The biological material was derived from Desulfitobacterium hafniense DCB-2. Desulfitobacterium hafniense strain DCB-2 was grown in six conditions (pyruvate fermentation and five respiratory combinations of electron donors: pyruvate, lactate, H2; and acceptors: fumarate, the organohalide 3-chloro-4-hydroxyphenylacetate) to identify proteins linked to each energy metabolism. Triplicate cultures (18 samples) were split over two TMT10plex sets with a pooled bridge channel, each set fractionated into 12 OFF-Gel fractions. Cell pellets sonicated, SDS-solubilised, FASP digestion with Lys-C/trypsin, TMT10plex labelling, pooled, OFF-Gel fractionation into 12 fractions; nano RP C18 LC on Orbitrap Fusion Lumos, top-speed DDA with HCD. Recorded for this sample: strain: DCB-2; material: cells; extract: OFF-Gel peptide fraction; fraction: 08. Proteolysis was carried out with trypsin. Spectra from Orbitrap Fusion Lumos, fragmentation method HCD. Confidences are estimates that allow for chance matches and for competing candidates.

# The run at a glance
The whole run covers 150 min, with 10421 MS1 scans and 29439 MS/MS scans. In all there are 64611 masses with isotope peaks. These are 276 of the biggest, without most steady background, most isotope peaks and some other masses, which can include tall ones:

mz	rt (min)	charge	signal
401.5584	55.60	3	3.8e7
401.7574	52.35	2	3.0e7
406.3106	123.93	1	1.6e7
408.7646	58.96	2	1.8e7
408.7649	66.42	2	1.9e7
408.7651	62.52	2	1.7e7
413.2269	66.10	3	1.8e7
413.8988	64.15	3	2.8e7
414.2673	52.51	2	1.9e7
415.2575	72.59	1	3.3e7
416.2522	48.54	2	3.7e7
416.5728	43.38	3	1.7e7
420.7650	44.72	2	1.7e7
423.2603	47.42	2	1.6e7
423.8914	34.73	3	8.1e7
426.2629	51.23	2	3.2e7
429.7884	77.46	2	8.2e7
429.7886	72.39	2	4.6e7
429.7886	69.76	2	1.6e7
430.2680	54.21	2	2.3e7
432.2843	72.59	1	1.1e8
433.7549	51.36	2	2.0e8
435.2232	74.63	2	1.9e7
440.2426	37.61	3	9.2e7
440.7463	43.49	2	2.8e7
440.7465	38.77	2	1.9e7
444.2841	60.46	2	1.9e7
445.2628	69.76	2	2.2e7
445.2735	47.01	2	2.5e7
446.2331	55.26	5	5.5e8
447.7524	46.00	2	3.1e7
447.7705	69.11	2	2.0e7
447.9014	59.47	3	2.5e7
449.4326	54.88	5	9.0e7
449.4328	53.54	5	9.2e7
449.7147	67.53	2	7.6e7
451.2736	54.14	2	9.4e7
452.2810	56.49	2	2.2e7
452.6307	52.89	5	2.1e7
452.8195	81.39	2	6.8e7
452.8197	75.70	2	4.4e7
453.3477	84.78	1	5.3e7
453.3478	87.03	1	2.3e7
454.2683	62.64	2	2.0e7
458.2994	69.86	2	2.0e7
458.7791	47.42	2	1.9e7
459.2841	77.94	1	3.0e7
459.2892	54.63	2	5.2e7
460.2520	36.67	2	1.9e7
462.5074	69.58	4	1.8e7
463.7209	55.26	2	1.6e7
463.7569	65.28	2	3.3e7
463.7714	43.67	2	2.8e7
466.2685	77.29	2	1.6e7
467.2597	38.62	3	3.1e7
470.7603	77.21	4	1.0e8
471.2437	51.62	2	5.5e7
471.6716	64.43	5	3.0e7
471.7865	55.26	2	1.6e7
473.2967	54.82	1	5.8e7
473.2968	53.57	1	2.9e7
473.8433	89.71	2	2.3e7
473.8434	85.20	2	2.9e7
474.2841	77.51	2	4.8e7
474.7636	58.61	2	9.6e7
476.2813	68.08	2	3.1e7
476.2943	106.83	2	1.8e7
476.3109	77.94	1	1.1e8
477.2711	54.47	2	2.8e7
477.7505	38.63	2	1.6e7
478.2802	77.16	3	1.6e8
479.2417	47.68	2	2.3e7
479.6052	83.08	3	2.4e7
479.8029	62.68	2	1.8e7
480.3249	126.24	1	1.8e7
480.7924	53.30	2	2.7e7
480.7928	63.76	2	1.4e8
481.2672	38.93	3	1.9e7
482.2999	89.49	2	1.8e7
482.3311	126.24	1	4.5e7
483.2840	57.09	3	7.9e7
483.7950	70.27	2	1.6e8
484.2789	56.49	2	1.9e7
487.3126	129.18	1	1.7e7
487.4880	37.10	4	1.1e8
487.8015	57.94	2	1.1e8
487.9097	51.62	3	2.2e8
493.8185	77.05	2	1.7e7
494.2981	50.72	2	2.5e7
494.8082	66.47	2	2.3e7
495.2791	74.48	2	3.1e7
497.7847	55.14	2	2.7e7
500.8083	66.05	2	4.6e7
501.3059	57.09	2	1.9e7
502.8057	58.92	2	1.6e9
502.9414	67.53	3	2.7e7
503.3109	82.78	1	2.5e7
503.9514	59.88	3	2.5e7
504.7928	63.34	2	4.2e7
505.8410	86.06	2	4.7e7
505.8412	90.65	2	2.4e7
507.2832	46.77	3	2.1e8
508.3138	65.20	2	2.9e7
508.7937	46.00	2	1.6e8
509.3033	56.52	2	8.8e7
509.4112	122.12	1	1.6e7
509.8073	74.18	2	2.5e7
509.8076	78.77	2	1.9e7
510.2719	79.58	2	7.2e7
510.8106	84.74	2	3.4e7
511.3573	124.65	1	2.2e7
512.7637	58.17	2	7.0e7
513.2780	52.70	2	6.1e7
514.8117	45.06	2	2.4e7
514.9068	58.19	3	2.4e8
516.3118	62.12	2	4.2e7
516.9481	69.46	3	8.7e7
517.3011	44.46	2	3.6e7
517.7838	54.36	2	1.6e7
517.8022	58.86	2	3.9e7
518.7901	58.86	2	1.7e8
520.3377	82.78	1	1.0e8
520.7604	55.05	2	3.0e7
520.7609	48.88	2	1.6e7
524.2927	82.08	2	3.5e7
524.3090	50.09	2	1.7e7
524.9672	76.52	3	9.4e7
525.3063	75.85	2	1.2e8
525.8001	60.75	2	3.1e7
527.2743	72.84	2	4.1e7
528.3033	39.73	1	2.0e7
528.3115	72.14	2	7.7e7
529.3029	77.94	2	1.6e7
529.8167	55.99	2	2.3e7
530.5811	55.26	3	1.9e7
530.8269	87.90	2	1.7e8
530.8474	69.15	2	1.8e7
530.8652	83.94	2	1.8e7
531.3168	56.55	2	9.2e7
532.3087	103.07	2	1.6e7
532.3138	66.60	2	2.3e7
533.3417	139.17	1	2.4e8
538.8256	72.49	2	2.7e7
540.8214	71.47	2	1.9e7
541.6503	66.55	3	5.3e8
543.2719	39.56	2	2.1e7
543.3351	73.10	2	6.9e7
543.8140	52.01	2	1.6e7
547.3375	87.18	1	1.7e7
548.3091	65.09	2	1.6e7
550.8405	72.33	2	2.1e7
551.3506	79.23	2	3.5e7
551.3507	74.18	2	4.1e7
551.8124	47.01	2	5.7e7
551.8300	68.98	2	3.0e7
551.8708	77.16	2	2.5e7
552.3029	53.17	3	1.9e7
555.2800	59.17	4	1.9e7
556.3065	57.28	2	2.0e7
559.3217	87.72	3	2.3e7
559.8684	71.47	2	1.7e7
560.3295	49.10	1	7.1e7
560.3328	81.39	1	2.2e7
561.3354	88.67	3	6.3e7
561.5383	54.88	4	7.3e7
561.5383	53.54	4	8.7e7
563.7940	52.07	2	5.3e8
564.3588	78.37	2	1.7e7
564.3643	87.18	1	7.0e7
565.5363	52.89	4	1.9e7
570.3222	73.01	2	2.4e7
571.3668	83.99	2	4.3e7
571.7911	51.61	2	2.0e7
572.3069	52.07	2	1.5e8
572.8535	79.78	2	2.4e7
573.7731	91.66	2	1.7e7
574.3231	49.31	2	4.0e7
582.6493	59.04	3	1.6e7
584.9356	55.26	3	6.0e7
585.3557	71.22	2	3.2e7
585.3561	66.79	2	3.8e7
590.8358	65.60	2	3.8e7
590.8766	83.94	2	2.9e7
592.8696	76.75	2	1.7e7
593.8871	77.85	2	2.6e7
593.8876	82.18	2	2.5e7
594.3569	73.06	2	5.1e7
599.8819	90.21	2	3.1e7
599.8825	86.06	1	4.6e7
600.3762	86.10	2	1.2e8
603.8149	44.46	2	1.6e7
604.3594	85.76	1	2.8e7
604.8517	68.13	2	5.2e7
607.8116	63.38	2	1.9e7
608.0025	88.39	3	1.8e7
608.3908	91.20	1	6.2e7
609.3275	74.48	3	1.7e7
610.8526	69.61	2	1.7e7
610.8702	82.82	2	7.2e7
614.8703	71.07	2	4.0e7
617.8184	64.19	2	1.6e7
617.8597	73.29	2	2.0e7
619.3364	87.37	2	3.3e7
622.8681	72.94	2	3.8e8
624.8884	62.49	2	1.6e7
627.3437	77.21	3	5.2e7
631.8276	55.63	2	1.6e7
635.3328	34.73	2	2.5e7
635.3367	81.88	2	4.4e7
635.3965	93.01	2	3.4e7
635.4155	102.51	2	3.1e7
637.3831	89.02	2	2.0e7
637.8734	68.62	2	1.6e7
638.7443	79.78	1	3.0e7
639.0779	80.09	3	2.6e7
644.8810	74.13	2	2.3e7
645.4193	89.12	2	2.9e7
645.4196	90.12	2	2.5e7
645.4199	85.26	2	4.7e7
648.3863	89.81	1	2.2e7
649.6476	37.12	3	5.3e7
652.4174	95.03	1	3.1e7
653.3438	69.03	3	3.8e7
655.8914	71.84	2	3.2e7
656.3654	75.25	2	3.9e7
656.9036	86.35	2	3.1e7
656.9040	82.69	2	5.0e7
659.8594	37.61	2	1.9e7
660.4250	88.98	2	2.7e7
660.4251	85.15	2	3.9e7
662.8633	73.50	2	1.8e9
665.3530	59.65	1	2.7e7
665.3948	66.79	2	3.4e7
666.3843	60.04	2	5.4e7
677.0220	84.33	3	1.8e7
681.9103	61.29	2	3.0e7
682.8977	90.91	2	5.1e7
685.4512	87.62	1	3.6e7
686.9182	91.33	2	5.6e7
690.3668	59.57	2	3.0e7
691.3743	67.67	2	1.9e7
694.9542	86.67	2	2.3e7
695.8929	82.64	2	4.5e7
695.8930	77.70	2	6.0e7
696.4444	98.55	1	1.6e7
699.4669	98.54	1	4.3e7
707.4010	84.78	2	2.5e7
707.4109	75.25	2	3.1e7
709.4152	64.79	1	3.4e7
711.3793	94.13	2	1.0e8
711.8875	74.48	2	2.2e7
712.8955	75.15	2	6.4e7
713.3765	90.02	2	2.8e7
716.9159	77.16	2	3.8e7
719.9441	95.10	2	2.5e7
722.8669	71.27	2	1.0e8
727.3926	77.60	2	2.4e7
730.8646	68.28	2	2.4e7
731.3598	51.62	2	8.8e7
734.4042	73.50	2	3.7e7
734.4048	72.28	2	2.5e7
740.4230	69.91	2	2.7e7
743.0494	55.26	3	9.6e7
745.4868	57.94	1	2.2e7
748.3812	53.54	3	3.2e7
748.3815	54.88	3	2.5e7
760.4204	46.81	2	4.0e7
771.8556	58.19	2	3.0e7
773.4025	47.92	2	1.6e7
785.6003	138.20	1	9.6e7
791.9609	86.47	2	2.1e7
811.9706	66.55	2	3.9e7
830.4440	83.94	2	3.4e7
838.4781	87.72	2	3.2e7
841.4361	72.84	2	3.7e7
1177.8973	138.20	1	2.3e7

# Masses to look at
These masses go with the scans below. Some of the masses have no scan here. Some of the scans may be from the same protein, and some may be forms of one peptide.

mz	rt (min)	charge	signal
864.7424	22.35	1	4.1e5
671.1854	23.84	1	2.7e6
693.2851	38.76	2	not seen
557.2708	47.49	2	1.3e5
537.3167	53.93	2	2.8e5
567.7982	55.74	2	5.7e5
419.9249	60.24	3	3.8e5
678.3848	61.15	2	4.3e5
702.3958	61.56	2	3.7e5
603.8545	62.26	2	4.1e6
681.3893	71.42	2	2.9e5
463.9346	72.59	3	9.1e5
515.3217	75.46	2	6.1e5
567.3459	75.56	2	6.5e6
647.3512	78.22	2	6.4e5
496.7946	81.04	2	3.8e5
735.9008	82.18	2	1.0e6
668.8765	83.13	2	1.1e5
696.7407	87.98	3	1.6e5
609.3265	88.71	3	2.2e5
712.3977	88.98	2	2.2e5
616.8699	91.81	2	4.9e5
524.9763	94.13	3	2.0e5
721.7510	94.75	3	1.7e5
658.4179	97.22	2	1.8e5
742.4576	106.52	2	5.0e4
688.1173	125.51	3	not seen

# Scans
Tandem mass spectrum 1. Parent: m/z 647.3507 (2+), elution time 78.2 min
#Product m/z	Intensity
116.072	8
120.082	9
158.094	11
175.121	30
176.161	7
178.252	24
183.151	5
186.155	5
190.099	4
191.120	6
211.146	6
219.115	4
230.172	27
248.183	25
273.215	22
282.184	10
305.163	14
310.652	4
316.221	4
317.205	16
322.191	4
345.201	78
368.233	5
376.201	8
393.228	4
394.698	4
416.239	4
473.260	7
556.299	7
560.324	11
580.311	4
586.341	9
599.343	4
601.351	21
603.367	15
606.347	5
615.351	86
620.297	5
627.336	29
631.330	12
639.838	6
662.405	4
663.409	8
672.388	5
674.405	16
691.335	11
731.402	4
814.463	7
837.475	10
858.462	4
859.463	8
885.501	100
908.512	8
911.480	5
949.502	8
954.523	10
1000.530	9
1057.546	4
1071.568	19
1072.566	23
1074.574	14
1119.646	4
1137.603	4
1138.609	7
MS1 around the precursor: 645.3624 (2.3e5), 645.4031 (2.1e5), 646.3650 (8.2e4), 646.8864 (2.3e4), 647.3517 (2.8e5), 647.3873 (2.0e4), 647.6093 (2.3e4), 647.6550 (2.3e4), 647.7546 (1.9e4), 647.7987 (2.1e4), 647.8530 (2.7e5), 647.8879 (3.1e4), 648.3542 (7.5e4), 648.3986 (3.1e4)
Rank 1: [TMT6plex]-N[Deamidated]AGM[Oxidation]APLAFR
Match confidence: 99%
From: CRISPR-associated protein TM1801 (Dhaf_2185, B8FSK8)
Ion assignments:
ion	m/z
y1	175.121
y2	322.191
y3	393.228
y5	603.367
y6	674.405
y9	949.502
b1	345.201
b2	416.239
b3	473.260
b4	620.297
b5	691.335
y1-NH3	158.094
y2-NH3	305.163
y3-NH3	376.201
y5-NH3	586.341
y8-CH4SO	814.463
y9-CH4SO	885.501
b4-CH4SO	556.299
b5-CH4SO	627.336
b7-CH4SO	837.475
b8-CH4SO	908.512
a1	317.205
precursor-CH4SO++	615.351
int APL	282.184
imm(F)	120.082
whole tag	230.172

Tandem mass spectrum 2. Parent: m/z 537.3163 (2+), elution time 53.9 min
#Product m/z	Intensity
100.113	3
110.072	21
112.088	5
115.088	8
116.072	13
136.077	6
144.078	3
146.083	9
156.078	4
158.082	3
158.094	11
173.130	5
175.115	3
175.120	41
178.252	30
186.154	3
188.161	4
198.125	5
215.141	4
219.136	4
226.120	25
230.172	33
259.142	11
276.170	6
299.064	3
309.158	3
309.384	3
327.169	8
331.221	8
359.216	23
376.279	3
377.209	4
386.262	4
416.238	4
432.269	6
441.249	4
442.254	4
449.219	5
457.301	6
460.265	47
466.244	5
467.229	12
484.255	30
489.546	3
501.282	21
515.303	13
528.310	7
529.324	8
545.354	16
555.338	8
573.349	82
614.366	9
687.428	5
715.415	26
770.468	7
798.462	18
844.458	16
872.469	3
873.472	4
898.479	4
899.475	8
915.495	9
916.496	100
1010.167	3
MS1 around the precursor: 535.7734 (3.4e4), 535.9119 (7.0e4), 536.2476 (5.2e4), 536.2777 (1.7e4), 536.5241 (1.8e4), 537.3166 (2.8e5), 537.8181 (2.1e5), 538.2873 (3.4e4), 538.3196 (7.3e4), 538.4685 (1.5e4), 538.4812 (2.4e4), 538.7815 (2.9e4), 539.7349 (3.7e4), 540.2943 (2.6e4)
Rank 1: [TMT6plex]-ETLPQTR
Match confidence: 95%
From: Oligopeptide/dipeptide ABC transporter, ATPase subunit (Dhaf_0338, B8G1N2)
Ion assignments:
ion	m/z
y1	175.120
y2	276.170
y4	501.282
y5	614.366
y6	715.415
b1	359.216
b2	460.265
b3	573.349
b5	798.462
y1-NH3	158.094
y2-NH3	259.142
y4-NH3	484.255
b2-H2O	442.254
b3-H2O	555.338
a1	331.221
a2	432.269
a3	545.354
a5	770.468
precursor-H2O++	528.310
int PQ-CO	198.125
int TL	215.141
int PQ	226.120
int PQT-H2O	309.158
int PQT	327.169
imm(R-NH3)	112.088
whole tag	230.172

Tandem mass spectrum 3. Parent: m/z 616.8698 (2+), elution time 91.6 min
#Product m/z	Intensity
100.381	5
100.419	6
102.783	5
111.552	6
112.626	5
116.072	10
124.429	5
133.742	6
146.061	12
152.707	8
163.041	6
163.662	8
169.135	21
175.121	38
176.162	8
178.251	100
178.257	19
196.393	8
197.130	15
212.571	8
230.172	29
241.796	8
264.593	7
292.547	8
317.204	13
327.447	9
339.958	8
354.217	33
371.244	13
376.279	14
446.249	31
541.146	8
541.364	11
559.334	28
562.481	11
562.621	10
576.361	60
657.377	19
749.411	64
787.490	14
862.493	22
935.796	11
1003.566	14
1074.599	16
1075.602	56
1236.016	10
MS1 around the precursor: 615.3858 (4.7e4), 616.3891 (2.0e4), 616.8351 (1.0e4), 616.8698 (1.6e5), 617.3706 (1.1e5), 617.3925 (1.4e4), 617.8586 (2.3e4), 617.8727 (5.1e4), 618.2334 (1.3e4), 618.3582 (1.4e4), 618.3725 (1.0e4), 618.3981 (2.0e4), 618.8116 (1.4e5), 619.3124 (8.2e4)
Rank 1: [TMT6plex]-SEIW[Trp->Kynurenin]IPVR
Match confidence: 90%
From: Transcriptional regulator, AraC family (Dhaf_2210, B8FSN2)
Ion assignments:
ion	m/z
y1	175.121
y3	371.244
y6	787.490
b1	317.204
b2	446.249
b3	559.334
b4	749.411
b5	862.493
y3-NH3	354.217
y5-NH3	657.377
whole tag	230.172

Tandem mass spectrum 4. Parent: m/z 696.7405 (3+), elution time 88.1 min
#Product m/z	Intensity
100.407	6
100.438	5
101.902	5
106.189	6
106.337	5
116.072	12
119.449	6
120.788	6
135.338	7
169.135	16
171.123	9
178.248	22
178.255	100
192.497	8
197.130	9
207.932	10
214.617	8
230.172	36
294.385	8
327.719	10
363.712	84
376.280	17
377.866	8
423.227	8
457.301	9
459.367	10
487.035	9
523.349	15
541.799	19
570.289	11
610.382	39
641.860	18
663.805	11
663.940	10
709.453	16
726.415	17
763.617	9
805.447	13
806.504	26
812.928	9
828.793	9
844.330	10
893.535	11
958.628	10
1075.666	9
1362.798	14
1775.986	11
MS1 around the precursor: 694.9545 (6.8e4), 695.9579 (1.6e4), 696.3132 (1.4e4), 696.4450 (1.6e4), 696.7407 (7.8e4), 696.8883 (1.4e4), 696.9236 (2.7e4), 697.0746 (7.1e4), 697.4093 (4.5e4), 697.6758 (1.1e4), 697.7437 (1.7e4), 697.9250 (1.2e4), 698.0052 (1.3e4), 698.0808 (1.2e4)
Rank 1: [TMT6plex]-QRPN[Deamidated]GIGEISPVSFK[TMT6plex]
Match confidence: 90%
Alternatives: [TMT6plex]-Q[Deamidated]RPNGIGEISPVSFK[TMT6plex] (confidence 5%)
From: CRISPR-associated protein TM1801 (Dhaf_2185, B8FSK8)
Ion assignments for the leading candidate:
ion	m/z
y1	376.280
y2	523.349
y3	610.382
y4	709.453
y5	806.504
y6	893.535
y11	1362.798
b4	726.415
b4++	363.712
b8++	541.799
b10++	641.860
whole tag	230.172

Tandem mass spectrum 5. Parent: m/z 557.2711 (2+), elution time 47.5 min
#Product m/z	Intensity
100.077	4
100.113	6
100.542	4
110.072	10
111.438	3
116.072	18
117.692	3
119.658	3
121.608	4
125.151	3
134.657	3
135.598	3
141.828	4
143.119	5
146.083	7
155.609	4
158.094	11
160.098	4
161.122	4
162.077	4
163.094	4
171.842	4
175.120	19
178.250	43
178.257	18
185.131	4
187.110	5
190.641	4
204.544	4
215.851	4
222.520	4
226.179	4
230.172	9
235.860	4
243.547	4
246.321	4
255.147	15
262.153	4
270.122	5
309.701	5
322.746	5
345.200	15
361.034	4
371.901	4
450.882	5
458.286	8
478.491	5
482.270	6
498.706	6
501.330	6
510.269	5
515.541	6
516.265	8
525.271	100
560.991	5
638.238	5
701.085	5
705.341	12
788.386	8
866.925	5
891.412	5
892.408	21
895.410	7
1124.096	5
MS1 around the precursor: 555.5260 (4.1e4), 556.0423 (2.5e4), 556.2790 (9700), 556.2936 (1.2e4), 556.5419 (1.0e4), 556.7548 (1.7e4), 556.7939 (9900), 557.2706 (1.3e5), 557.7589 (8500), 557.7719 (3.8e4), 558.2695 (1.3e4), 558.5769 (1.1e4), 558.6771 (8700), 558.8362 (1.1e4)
Rank 1: [TMT6plex]-DLC[Carbamidomethyl]SM[Oxidation]SR
Match confidence: 90%
From: ABC transporter related (Dhaf_0345, B8G1N9)
Ion assignments:
ion	m/z
y1	175.120
y2	262.153
b1	345.200
b2	458.286
y1-NH3	158.094
y5-H2O	638.238
y6-CH4SO	705.341
b5-CH4SO	788.386
precursor-CH4SO++	525.271
whole tag	230.172

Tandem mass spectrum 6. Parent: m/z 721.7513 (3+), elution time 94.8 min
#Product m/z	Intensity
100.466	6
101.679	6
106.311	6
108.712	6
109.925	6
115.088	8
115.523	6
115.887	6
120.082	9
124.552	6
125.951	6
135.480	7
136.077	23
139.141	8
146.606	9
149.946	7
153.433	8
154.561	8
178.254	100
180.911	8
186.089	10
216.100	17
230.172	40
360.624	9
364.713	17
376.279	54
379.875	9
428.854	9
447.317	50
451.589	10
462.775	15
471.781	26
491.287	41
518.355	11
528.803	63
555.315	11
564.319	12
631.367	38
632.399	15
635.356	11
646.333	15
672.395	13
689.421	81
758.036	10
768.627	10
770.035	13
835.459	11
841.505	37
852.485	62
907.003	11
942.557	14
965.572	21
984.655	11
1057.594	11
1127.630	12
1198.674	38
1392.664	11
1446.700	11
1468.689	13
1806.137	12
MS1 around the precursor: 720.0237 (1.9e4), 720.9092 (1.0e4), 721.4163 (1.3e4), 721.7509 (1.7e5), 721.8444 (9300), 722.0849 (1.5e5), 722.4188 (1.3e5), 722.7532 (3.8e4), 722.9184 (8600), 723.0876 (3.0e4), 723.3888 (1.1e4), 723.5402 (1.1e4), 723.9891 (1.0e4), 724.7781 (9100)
Rank 1: no reliable match

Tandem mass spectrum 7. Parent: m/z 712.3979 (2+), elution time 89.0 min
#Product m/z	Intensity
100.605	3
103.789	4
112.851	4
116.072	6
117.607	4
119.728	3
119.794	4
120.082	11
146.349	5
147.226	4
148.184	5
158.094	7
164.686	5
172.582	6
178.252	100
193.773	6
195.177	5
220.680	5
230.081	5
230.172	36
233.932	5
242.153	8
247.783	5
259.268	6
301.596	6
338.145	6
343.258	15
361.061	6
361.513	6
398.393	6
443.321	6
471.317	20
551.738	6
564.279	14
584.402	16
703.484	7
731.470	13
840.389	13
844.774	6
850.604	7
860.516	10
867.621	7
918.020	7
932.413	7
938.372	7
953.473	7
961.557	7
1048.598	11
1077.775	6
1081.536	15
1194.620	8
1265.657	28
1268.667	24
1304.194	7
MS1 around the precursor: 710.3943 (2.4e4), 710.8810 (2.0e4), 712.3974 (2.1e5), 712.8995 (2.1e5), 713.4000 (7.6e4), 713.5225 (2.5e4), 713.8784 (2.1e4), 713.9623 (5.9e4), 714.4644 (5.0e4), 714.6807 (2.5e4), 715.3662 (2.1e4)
Rank 1: [TMT6plex]-LQIFETSSGGR
Match confidence: 99%
From: Carbamoyltransferase (Dhaf_3636, B8FQW6)
Ion assignments:
ion	m/z
y6	564.279
y8	840.389
y9	953.473
y10	1081.536
b1	343.258
b2	471.317
b3	584.402
b4	731.470
b5	860.516
b6	961.557
b7	1048.598
y1-NH3	158.094
a2	443.321
imm(F)	120.082
whole tag	230.172

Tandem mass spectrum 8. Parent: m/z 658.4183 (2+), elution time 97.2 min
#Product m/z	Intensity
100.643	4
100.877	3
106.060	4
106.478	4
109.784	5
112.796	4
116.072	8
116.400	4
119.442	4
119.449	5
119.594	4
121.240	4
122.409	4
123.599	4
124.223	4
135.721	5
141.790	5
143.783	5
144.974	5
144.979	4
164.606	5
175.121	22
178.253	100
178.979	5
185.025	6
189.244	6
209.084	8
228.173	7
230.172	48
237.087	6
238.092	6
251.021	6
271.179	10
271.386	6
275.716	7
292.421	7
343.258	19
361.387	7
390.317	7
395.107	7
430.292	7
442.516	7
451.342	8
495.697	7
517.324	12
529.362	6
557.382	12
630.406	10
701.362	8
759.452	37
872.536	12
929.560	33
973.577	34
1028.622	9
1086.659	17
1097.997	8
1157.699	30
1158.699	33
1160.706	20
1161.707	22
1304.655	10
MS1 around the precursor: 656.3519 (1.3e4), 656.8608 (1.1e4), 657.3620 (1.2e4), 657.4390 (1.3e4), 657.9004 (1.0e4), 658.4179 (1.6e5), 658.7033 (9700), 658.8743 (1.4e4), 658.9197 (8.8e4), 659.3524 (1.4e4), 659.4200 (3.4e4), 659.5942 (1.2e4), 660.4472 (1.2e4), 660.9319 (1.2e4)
Rank 1: [TMT6plex]-ISSIEIGVIR
Match confidence: 99%
From: ATP synthase epsilon chain (atpC, B8FZ33)
Ion assignments:
ion	m/z
y1	175.121
y5	557.382
y9	973.577
b1	343.258
b2	430.292
b3	517.324
b4	630.406
b5	759.452
b6	872.536
b7	929.560
b8	1028.622
y2-NH3	271.179
whole tag	230.172

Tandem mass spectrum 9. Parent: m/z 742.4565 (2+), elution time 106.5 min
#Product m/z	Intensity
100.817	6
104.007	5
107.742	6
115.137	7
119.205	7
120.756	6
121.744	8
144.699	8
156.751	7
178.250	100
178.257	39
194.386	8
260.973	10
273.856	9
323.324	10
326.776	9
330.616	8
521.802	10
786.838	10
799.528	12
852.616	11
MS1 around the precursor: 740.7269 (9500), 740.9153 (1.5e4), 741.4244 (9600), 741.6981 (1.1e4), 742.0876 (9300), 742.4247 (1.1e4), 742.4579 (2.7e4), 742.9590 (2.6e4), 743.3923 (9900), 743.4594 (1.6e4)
Rank 1: no peptide assigned

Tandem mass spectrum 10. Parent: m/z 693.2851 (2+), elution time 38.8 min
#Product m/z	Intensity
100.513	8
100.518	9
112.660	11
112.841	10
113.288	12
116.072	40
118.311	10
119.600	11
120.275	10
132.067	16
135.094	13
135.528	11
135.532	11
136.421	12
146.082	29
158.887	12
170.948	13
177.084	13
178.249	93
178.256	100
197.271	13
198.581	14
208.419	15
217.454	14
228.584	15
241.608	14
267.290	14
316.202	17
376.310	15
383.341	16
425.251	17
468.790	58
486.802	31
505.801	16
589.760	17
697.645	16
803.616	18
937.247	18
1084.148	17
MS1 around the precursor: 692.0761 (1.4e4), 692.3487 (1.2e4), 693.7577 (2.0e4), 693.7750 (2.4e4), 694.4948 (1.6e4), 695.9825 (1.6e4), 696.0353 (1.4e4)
Rank 1: unidentified

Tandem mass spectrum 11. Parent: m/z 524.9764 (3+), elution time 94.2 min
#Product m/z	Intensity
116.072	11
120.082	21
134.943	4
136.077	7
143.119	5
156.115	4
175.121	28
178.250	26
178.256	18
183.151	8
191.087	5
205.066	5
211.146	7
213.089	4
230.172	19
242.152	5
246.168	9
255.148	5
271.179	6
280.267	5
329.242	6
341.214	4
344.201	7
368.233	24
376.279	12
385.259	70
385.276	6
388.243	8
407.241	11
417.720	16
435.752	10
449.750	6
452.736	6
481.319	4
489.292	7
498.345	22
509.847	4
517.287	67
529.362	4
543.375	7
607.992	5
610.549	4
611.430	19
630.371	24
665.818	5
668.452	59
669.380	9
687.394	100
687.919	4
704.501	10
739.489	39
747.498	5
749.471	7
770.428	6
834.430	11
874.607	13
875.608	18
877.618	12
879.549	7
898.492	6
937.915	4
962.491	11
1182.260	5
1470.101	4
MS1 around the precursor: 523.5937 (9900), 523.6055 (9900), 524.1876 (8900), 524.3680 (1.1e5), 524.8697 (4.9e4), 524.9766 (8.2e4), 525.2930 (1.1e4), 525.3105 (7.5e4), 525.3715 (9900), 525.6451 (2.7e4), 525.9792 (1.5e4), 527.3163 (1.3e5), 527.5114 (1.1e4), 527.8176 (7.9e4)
Rank 1: [TMT6plex]-GTELGM[Oxidation]AGLIPLR
Match confidence: 99%
From: Ribosomal RNA small subunit methyltransferase E (Dhaf_4296, B8FUN1)
Ion assignments:
ion	m/z
y1	175.121
y3	385.259
y4	498.345
y5	611.430
y6	668.452
y7	739.489
b2	388.243
b3	517.287
b4	630.371
b5	687.394
b6	834.430
b8	962.491
y2-NH3	271.179
y3-NH3	368.233
y4-NH3	481.319
y9-CH4SO	879.549
b5-H2O	669.380
b6-CH4SO	770.428
b8-CH4SO	898.492
a3	489.292
int IP-CO	183.151
int GM[Oxidation]	205.066
int IP	211.146
int AGL	242.152
whole tag	230.172

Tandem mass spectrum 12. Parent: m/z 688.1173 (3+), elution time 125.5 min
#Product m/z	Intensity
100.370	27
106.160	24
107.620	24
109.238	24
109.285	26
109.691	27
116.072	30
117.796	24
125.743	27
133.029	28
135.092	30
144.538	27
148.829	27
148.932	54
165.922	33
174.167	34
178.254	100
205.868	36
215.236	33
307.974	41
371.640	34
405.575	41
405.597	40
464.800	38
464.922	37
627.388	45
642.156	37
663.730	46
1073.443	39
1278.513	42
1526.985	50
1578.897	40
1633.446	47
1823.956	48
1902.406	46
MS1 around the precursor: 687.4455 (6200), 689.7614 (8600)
Rank 1: unassigned

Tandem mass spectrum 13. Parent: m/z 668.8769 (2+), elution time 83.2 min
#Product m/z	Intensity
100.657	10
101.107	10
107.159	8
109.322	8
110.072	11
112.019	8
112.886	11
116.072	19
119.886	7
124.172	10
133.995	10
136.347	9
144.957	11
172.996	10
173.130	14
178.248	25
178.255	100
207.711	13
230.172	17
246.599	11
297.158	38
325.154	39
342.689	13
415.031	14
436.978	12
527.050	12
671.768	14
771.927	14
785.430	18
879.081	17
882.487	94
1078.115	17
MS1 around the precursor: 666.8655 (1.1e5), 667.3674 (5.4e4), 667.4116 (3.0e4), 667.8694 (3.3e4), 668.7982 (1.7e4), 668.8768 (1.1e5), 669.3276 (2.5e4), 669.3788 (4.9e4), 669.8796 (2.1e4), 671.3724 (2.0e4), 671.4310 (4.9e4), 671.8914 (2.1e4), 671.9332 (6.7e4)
Rank 1: unknown

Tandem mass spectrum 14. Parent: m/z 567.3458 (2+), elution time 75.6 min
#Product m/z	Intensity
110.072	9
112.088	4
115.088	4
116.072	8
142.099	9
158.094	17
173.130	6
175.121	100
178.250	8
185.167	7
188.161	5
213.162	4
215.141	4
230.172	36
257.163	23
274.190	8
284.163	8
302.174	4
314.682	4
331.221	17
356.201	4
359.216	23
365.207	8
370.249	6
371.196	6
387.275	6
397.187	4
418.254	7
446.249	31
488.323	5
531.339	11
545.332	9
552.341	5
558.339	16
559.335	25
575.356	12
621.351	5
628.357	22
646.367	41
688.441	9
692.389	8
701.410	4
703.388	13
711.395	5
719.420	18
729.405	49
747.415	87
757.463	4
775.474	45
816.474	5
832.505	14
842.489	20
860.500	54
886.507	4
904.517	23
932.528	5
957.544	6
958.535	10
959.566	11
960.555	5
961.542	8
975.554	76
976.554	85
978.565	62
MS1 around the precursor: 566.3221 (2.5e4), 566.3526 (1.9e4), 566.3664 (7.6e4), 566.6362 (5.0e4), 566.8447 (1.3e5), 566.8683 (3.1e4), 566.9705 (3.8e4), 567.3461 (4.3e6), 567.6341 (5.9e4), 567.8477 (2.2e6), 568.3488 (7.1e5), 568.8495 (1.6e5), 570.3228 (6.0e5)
Rank 1: [TMT6plex]-ESISTLVR
Match confidence: 99%
From: Transcriptional regulator, GntR family (Dhaf_4635, B8FXN5)
Ion assignments:
ion	m/z
y1	175.121
y2	274.190
y3	387.275
y4	488.323
y5	575.356
y6	688.441
y7	775.474
b1	359.216
b2	446.249
b3	559.335
b4	646.367
b5	747.415
b6	860.500
b7	959.566
y1-NH3	158.094
y2-NH3	257.163
y3-NH3	370.249
y7-H2O	757.463
b4-H2O	628.357
b5-H2O	729.405
b6-H2O	842.489
a1	331.221
a2	418.254
a3	531.339
a5	719.420
a6	832.505
precursor-H2O++	558.339
int LV-CO	185.167
int LV	213.162
int TL	215.141
int IST-H2O	284.163
int IST	302.174
imm(R-NH3)	112.088
whole tag	230.172

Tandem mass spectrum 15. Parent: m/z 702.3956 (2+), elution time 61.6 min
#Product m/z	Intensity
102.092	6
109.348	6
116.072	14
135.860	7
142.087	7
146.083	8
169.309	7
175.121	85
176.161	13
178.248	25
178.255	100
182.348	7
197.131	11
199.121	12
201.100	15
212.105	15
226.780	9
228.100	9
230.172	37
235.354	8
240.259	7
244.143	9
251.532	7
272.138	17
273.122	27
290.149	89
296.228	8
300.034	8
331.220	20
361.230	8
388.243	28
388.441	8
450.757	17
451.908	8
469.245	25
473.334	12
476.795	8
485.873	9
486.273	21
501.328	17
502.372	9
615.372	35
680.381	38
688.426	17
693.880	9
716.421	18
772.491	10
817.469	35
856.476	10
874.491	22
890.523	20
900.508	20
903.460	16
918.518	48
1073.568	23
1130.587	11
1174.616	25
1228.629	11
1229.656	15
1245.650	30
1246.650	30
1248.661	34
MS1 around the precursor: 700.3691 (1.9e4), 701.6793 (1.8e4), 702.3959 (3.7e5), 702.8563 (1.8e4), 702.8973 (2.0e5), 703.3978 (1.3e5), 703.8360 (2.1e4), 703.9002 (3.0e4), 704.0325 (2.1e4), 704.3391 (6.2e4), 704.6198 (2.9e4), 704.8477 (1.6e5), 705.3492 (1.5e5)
Rank 1: [TMT6plex]-TGLNTTTPVN[Deamidated]R
Match confidence: 99%
From: Methylenetetrahydrofolate reductase (Dhaf_0077, B8FY41)
Ion assignments:
ion	m/z
y1	175.121
y2	290.149
y4	486.273
y8	903.460
y10	1073.568
b1	331.220
b2	388.243
b3	501.328
b4	615.372
b5	716.421
b6	817.469
b7	918.518
y2-H2O	272.138
y2-NH3	273.122
y4-NH3	469.245
b7-H2O	900.508
a3	473.334
a5	688.426
a7	890.523
precursor-NH3++	693.880
int PV	197.131
whole tag	230.172

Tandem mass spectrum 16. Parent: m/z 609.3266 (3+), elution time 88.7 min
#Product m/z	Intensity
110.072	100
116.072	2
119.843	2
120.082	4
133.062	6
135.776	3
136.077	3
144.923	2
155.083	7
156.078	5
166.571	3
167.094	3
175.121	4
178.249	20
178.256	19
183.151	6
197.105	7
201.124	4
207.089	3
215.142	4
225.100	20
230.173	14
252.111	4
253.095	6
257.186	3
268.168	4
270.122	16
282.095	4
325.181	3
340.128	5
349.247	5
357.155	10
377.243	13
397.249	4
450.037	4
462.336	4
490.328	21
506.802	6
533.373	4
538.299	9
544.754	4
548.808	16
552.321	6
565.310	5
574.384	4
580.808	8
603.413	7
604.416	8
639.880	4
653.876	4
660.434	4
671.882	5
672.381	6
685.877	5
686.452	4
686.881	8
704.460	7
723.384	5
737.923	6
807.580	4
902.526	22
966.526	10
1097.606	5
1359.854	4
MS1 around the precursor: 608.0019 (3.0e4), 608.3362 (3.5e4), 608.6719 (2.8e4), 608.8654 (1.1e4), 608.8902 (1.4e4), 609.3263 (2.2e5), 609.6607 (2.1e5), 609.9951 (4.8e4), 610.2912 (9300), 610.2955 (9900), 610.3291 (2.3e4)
Rank 1: [TMT6plex]-FLLTM[Oxidation]DHGPLVSHN
Match confidence: 99%
From: ATPase (Dhaf_4450, B8FVQ3)
Ion assignments:
ion	m/z
y1	133.062
y2	270.122
y3	357.155
y7	723.384
b1	377.243
b2	490.328
b3	603.413
b4	704.460
b6	966.526
b8++	580.808
b10++	685.877
y2-H2O	252.111
y2-NH3	253.095
y3-NH3	340.128
b4-H2O	686.452
b6-CH4SO	902.526
a1	349.247
a2	462.336
int GP	155.083
int SH-CO	197.105
int SH-H2O	207.089
int LT	215.142
int SH	225.100
int GPL	268.168
int PLVS	397.249
imm(H)	110.072
imm(F)	120.082
whole tag	230.173

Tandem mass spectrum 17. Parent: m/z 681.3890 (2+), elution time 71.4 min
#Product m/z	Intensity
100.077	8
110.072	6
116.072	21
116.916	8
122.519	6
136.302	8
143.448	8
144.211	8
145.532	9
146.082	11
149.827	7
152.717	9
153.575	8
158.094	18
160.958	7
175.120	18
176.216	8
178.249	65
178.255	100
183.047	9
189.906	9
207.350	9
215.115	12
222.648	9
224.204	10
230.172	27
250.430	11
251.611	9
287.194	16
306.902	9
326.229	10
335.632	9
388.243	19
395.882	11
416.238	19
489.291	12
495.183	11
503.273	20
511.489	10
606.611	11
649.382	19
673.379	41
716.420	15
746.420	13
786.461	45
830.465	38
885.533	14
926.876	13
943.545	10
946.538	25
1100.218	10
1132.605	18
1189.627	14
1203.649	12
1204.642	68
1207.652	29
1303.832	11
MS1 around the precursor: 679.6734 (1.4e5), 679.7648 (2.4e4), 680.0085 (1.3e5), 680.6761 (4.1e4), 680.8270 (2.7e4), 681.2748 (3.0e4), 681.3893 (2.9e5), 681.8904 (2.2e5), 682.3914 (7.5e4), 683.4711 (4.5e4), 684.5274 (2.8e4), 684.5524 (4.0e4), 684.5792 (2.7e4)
Rank 1: [TMT6plex]-GESIGLVGSTGR
Match confidence: 99%
From: Peptidase M23 (Dhaf_2752, B8FWG5)
Ion assignments:
ion	m/z
y1	175.120
y8	746.420
y10	946.538
b1	287.194
b2	416.238
b3	503.273
b5	673.379
b6	786.461
b7	885.533
y1-NH3	158.094
y2-NH3	215.115
a2	388.243
whole tag	230.172

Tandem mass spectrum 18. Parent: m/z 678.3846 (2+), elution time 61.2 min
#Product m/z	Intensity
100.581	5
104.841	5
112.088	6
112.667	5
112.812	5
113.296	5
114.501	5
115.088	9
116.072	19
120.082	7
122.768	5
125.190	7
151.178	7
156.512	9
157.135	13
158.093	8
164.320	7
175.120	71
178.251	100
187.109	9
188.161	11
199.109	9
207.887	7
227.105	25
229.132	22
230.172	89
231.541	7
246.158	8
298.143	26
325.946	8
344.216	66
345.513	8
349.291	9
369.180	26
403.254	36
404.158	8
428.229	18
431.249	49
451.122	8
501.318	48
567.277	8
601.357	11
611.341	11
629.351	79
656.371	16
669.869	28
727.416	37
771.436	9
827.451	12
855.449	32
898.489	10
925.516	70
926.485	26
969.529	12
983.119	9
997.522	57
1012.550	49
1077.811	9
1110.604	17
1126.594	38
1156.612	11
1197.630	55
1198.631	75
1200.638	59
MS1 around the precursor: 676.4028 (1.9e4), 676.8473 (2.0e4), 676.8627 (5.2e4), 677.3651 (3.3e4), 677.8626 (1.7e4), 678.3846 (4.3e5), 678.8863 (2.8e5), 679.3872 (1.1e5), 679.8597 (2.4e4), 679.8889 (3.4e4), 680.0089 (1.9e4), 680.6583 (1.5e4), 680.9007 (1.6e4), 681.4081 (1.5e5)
Rank 1: [TMT6plex]-NSPTPEAAIAR
Match confidence: 99%
From: Uncharacterized protein (Dhaf_1570, B8FP95)
Ion assignments:
ion	m/z
y1	175.120
y2	246.158
y5	501.318
y7	727.416
y9	925.516
y10	1012.550
b1	344.216
b2	431.249
b4	629.351
b6	855.449
b7	926.485
b8	997.522
b9	1110.604
y1-NH3	158.093
y2-NH3	229.132
b4-H2O	611.341
a2	403.254
a4	601.357
a6	827.451
a7	898.489
a8	969.529
precursor-NH3++	669.869
int PT	199.109
int PE	227.105
int PEA	298.143
int PEAA	369.180
imm(R-NH3)	112.088
whole tag	230.172

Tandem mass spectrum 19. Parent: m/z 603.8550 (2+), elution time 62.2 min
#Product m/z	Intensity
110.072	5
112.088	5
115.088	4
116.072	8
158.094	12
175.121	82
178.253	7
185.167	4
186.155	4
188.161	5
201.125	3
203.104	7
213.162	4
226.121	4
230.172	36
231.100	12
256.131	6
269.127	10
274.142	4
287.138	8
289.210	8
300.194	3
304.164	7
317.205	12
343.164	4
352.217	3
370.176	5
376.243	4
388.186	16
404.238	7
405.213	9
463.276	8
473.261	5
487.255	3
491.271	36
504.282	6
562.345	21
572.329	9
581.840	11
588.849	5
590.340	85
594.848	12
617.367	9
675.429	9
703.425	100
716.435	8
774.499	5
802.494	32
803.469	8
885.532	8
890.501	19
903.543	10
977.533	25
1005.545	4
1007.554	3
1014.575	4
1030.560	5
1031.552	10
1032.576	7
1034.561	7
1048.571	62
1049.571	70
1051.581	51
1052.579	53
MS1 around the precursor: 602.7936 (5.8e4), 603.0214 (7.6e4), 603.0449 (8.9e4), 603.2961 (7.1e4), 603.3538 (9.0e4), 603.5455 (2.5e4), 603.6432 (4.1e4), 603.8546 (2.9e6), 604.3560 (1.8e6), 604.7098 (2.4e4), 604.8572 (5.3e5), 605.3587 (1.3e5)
Rank 1: [TMT6plex]-SSSVLVTER
Match confidence: 99%
From: Transcriptional regulator, GntR family (Dhaf_4635, B8FXN5)
Ion assignments:
ion	m/z
y1	175.121
y2	304.164
y3	405.213
y4	504.282
y5	617.367
y6	716.435
y7	803.469
y8	890.501
b1	317.205
b2	404.238
b3	491.271
b4	590.340
b5	703.425
b6	802.494
b7	903.543
y1-NH3	158.094
y2-NH3	287.138
y3-NH3	388.186
y4-NH3	487.255
b3-H2O	473.261
b4-H2O	572.329
b7-H2O	885.532
b8-H2O	1014.575
a1	289.210
a2	376.243
a3	463.276
a4	562.345
a5	675.429
a6	774.499
precursor-H2O++	594.848
int VL-CO	185.167
int VT	201.125
int TE-CO	203.104
int VL	213.162
int TE	231.100
int SSV-H2O	256.131
int SSV	274.142
int SVL	300.194
imm(R-NH3)	112.088
whole tag	230.172

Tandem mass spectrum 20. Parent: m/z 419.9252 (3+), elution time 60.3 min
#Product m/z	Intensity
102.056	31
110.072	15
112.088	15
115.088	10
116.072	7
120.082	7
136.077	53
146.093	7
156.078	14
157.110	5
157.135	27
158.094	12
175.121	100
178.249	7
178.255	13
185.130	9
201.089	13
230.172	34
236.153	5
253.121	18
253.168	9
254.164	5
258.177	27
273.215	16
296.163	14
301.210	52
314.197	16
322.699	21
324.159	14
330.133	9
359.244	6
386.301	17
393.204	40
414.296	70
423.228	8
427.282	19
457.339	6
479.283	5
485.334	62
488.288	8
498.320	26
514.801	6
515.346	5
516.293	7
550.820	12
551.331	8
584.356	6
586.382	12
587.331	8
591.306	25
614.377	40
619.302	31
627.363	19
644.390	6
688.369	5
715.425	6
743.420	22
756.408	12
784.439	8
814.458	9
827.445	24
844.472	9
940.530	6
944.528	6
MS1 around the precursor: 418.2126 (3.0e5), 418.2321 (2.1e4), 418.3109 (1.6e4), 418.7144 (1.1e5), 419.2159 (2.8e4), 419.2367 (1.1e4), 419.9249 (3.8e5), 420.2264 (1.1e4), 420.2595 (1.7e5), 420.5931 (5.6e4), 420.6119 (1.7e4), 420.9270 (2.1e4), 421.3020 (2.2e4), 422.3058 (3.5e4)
Rank 1: [TMT6plex]-AIAEEAIRR
Match confidence: 99%
From: ATP-dependent Clp protease ATP-binding subunit ClpX (clpX, B8FVI0)
Ion assignments:
ion	m/z
y1	175.121
y4	515.346
y4++	258.177
y5	644.390
y5++	322.699
y7	844.472
y8++	479.283
b1	301.210
b2	414.296
b3	485.334
b4	614.377
b5	743.420
b6	814.458
y1-H2O	157.110
y1-NH3	158.094
y2-NH3	314.197
y3-NH3	427.282
y4-NH3	498.320
y5-NH3	627.363
y6-NH3	756.408
y7-NH3	827.445
y8-NH3	940.530
a1	273.215
a2	386.301
a3	457.339
a4	586.382
a5	715.425
int IA-CO	157.135
int IA	185.130
int AE	201.089
int AEE	330.133
imm(E)	102.056
imm(R-NH3)	112.088
whole tag	230.172

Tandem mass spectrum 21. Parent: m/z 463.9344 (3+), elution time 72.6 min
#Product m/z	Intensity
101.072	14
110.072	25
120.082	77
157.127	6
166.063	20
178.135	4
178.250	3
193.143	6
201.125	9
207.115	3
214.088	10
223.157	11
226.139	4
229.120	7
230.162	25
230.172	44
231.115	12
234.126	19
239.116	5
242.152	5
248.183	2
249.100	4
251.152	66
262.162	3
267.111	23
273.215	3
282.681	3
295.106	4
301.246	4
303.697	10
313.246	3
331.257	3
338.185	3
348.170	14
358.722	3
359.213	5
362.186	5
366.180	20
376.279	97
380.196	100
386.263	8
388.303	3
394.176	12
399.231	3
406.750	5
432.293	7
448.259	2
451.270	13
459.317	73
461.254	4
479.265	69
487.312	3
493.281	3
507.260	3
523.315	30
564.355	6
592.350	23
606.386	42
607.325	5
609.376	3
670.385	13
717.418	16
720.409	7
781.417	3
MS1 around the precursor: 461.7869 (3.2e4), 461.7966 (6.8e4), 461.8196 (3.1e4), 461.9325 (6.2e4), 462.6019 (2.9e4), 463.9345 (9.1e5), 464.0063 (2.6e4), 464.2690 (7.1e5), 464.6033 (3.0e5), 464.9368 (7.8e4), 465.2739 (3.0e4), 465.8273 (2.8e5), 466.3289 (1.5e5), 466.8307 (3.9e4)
Rank 1: IHEVLQFM[Oxidation]K[TMT6plex]
Match confidence: 99%
From: Methylenetetrahydrofolate reductase (Dhaf_0077, B8FY41)
Ion assignments:
ion	m/z
y1	376.279
y2	523.315
y2++	262.162
y3	670.385
b2	251.152
b3	380.196
b4	479.265
b5	592.350
b6	720.409
y2-CH4SO	459.317
y2-CH4SO++	230.162
y3-CH4SO	606.386
y4-NH3	781.417
b3-H2O	362.186
b4-H2O	461.254
a2	223.157
a4	451.270
a5	564.355
int EV-CO	201.125
int EV	229.120
int HE-CO	239.116
int LQ	242.152
int HE-H2O	249.100
int HE	267.111
int HEV-H2O	348.170
int HEV	366.180
imm(Q)	101.072
imm(H)	110.072
imm(F)	120.082
whole tag	230.172

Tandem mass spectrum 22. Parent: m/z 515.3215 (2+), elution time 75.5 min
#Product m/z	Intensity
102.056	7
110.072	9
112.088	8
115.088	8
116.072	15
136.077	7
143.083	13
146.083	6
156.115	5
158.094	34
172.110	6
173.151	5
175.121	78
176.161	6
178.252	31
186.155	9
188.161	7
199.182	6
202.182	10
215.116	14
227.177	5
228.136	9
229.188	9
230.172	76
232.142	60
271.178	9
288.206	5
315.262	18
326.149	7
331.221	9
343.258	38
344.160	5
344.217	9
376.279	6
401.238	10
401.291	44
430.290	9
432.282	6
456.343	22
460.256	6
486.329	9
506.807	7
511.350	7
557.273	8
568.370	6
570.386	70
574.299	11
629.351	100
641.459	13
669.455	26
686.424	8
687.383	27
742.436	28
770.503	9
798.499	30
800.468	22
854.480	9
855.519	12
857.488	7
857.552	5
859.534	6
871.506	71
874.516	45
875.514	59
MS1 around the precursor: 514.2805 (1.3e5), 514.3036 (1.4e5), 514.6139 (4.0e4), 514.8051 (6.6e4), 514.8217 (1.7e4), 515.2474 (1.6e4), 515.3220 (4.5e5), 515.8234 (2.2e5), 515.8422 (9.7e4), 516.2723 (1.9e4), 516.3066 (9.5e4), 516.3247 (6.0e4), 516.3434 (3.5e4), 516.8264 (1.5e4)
Rank 1: [TMT6plex]-LLNVEGR
Match confidence: 98%
From: ATP-dependent DNA helicase (Dhaf_1514, B8FP41)
Ion assignments:
ion	m/z
y1	175.121
y2	232.142
y4	460.256
y5	574.299
y6	687.383
b1	343.258
b2	456.343
b3	570.386
b4	669.455
b5	798.499
b6	855.519
y1-NH3	158.094
y2-NH3	215.116
y3-NH3	344.160
y5-NH3	557.273
a1	315.262
a4	641.459
a5	770.503
precursor-NH3++	506.807
imm(E)	102.056
imm(R-NH3)	112.088
whole tag	230.172

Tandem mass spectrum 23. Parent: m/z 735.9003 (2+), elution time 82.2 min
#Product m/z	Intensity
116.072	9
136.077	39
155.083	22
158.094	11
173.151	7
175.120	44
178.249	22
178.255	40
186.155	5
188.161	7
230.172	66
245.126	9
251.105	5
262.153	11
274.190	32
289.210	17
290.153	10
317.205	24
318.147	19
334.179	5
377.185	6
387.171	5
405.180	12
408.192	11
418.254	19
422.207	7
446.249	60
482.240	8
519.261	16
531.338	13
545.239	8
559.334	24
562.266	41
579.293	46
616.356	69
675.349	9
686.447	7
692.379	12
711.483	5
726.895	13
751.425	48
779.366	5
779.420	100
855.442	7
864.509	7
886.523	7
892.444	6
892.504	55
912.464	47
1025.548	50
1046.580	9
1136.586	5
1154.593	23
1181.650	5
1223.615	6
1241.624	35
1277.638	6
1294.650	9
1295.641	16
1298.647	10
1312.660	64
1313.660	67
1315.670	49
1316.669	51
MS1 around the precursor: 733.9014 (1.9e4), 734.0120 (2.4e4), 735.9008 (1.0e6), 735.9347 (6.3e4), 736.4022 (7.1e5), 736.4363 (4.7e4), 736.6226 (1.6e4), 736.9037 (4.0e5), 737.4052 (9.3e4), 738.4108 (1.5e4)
Rank 1: [TMT6plex]-SEIGYLPGYSR
Match confidence: 99%
From: ATP-dependent DNA helicase (Dhaf_1514, B8FP41)
Ion assignments:
ion	m/z
y1	175.120
y2	262.153
y4	482.240
y5	579.293
y5++	290.153
y6	692.379
y7	855.442
y8	912.464
y9	1025.548
y10	1154.593
b1	317.205
b2	446.249
b3	559.334
b4	616.356
b5	779.420
b6	892.504
b8	1046.580
y1-NH3	158.094
y2-NH3	245.126
y3-NH3	408.192
y5-NH3	562.266
y6-NH3	675.349
y10-H2O	1136.586
a1	289.210
a2	418.254
a3	531.338
a5	751.425
a6	864.509
precursor-H2O++	726.895
int PG	155.083
int YS	251.105
int PGY	318.147
int IGY	334.179
int PGYS	405.180
imm(Y)	136.077
whole tag	230.172

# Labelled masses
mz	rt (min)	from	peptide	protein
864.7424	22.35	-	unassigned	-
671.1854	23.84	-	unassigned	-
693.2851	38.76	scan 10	unassigned	-
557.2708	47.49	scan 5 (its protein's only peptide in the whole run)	[TMT6plex]-DLC[Carbamidomethyl]SM[Oxidation]SR	ABC transporter related (B8G1N9) (rests on one peptide)
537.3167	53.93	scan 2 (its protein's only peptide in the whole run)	[TMT6plex]-ETLPQTR	Oligopeptide/dipeptide ABC transporter, ATPase subunit (B8G1N2) (rests on one peptide)
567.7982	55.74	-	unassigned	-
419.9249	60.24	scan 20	[TMT6plex]-AIAEEAIRR	clpX
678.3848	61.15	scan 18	[TMT6plex]-NSPTPEAAIAR	Uncharacterized protein (B8FP95)
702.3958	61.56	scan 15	[TMT6plex]-TGLNTTTPVN[Deamidated]R	Methylenetetrahydrofolate reductase (B8FY41)
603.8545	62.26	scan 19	[TMT6plex]-SSSVLVTER	Transcriptional regulator, GntR family (B8FXN5)
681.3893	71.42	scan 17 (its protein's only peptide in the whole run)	[TMT6plex]-GESIGLVGSTGR	Peptidase M23 (B8FWG5) (rests on one peptide)
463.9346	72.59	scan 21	IHEVLQFM[Oxidation]K[TMT6plex]	Methylenetetrahydrofolate reductase (B8FY41)
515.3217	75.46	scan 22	[TMT6plex]-LLNVEGR	ATP-dependent DNA helicase (B8FP41)
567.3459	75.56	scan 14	[TMT6plex]-ESISTLVR	Transcriptional regulator, GntR family (B8FXN5)
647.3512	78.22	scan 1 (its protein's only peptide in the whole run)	[TMT6plex]-N[Deamidated]AGM[Oxidation]APLAFR	CRISPR-associated protein TM1801 (B8FSK8) (rests on one peptide)
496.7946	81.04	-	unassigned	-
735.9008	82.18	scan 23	[TMT6plex]-SEIGYLPGYSR	ATP-dependent DNA helicase (B8FP41)
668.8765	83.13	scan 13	unassigned	-
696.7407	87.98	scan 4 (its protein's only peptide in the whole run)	[TMT6plex]-QRPN[Deamidated]GIGEISPVSFK[TMT6plex] (site uncertain)	CRISPR-associated protein TM1801 (B8FSK8) (rests on one peptide)
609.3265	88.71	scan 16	[TMT6plex]-FLLTM[Oxidation]DHGPLVSHN	ATPase (B8FVQ3)
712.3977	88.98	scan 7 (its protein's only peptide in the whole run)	[TMT6plex]-LQIFETSSGGR	Carbamoyltransferase (B8FQW6) (rests on one peptide)
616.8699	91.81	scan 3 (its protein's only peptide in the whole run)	[TMT6plex]-SEIW[Trp->Kynurenin]IPVR	Transcriptional regulator, AraC family (B8FSN2) (rests on one peptide)
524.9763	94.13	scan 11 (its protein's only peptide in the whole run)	[TMT6plex]-GTELGM[Oxidation]AGLIPLR	Ribosomal RNA small subunit methyltransferase E (B8FUN1) (rests on one peptide)
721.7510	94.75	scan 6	unassigned	-
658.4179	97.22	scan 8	[TMT6plex]-ISSIEIGVIR	atpC
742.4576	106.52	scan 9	unassigned	-
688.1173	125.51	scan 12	unassigned	-

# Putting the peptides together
- Scans 1 and 4: 2 peptides of CRISPR-associated protein TM1801 (Dhaf_2185, B8FSK8). These scans cover residues 33-47 and 168-177 of its 294 residues.
- Scans 14 and 19: 2 peptides of Transcriptional regulator, GntR family (Dhaf_4635, B8FXN5). These scans cover residues 51-58 and 200-208 of its 250 residues.
- Scans 15 and 21: 2 peptides of Methylenetetrahydrofolate reductase (Dhaf_0077, B8FY41). These scans cover residues 207-215 and 339-349 of its 523 residues.
- Scans 22 and 23: 2 peptides of ATP-dependent DNA helicase (Dhaf_1514, B8FP41). These scans cover residues 96-106 and 338-344 of its 755 residues.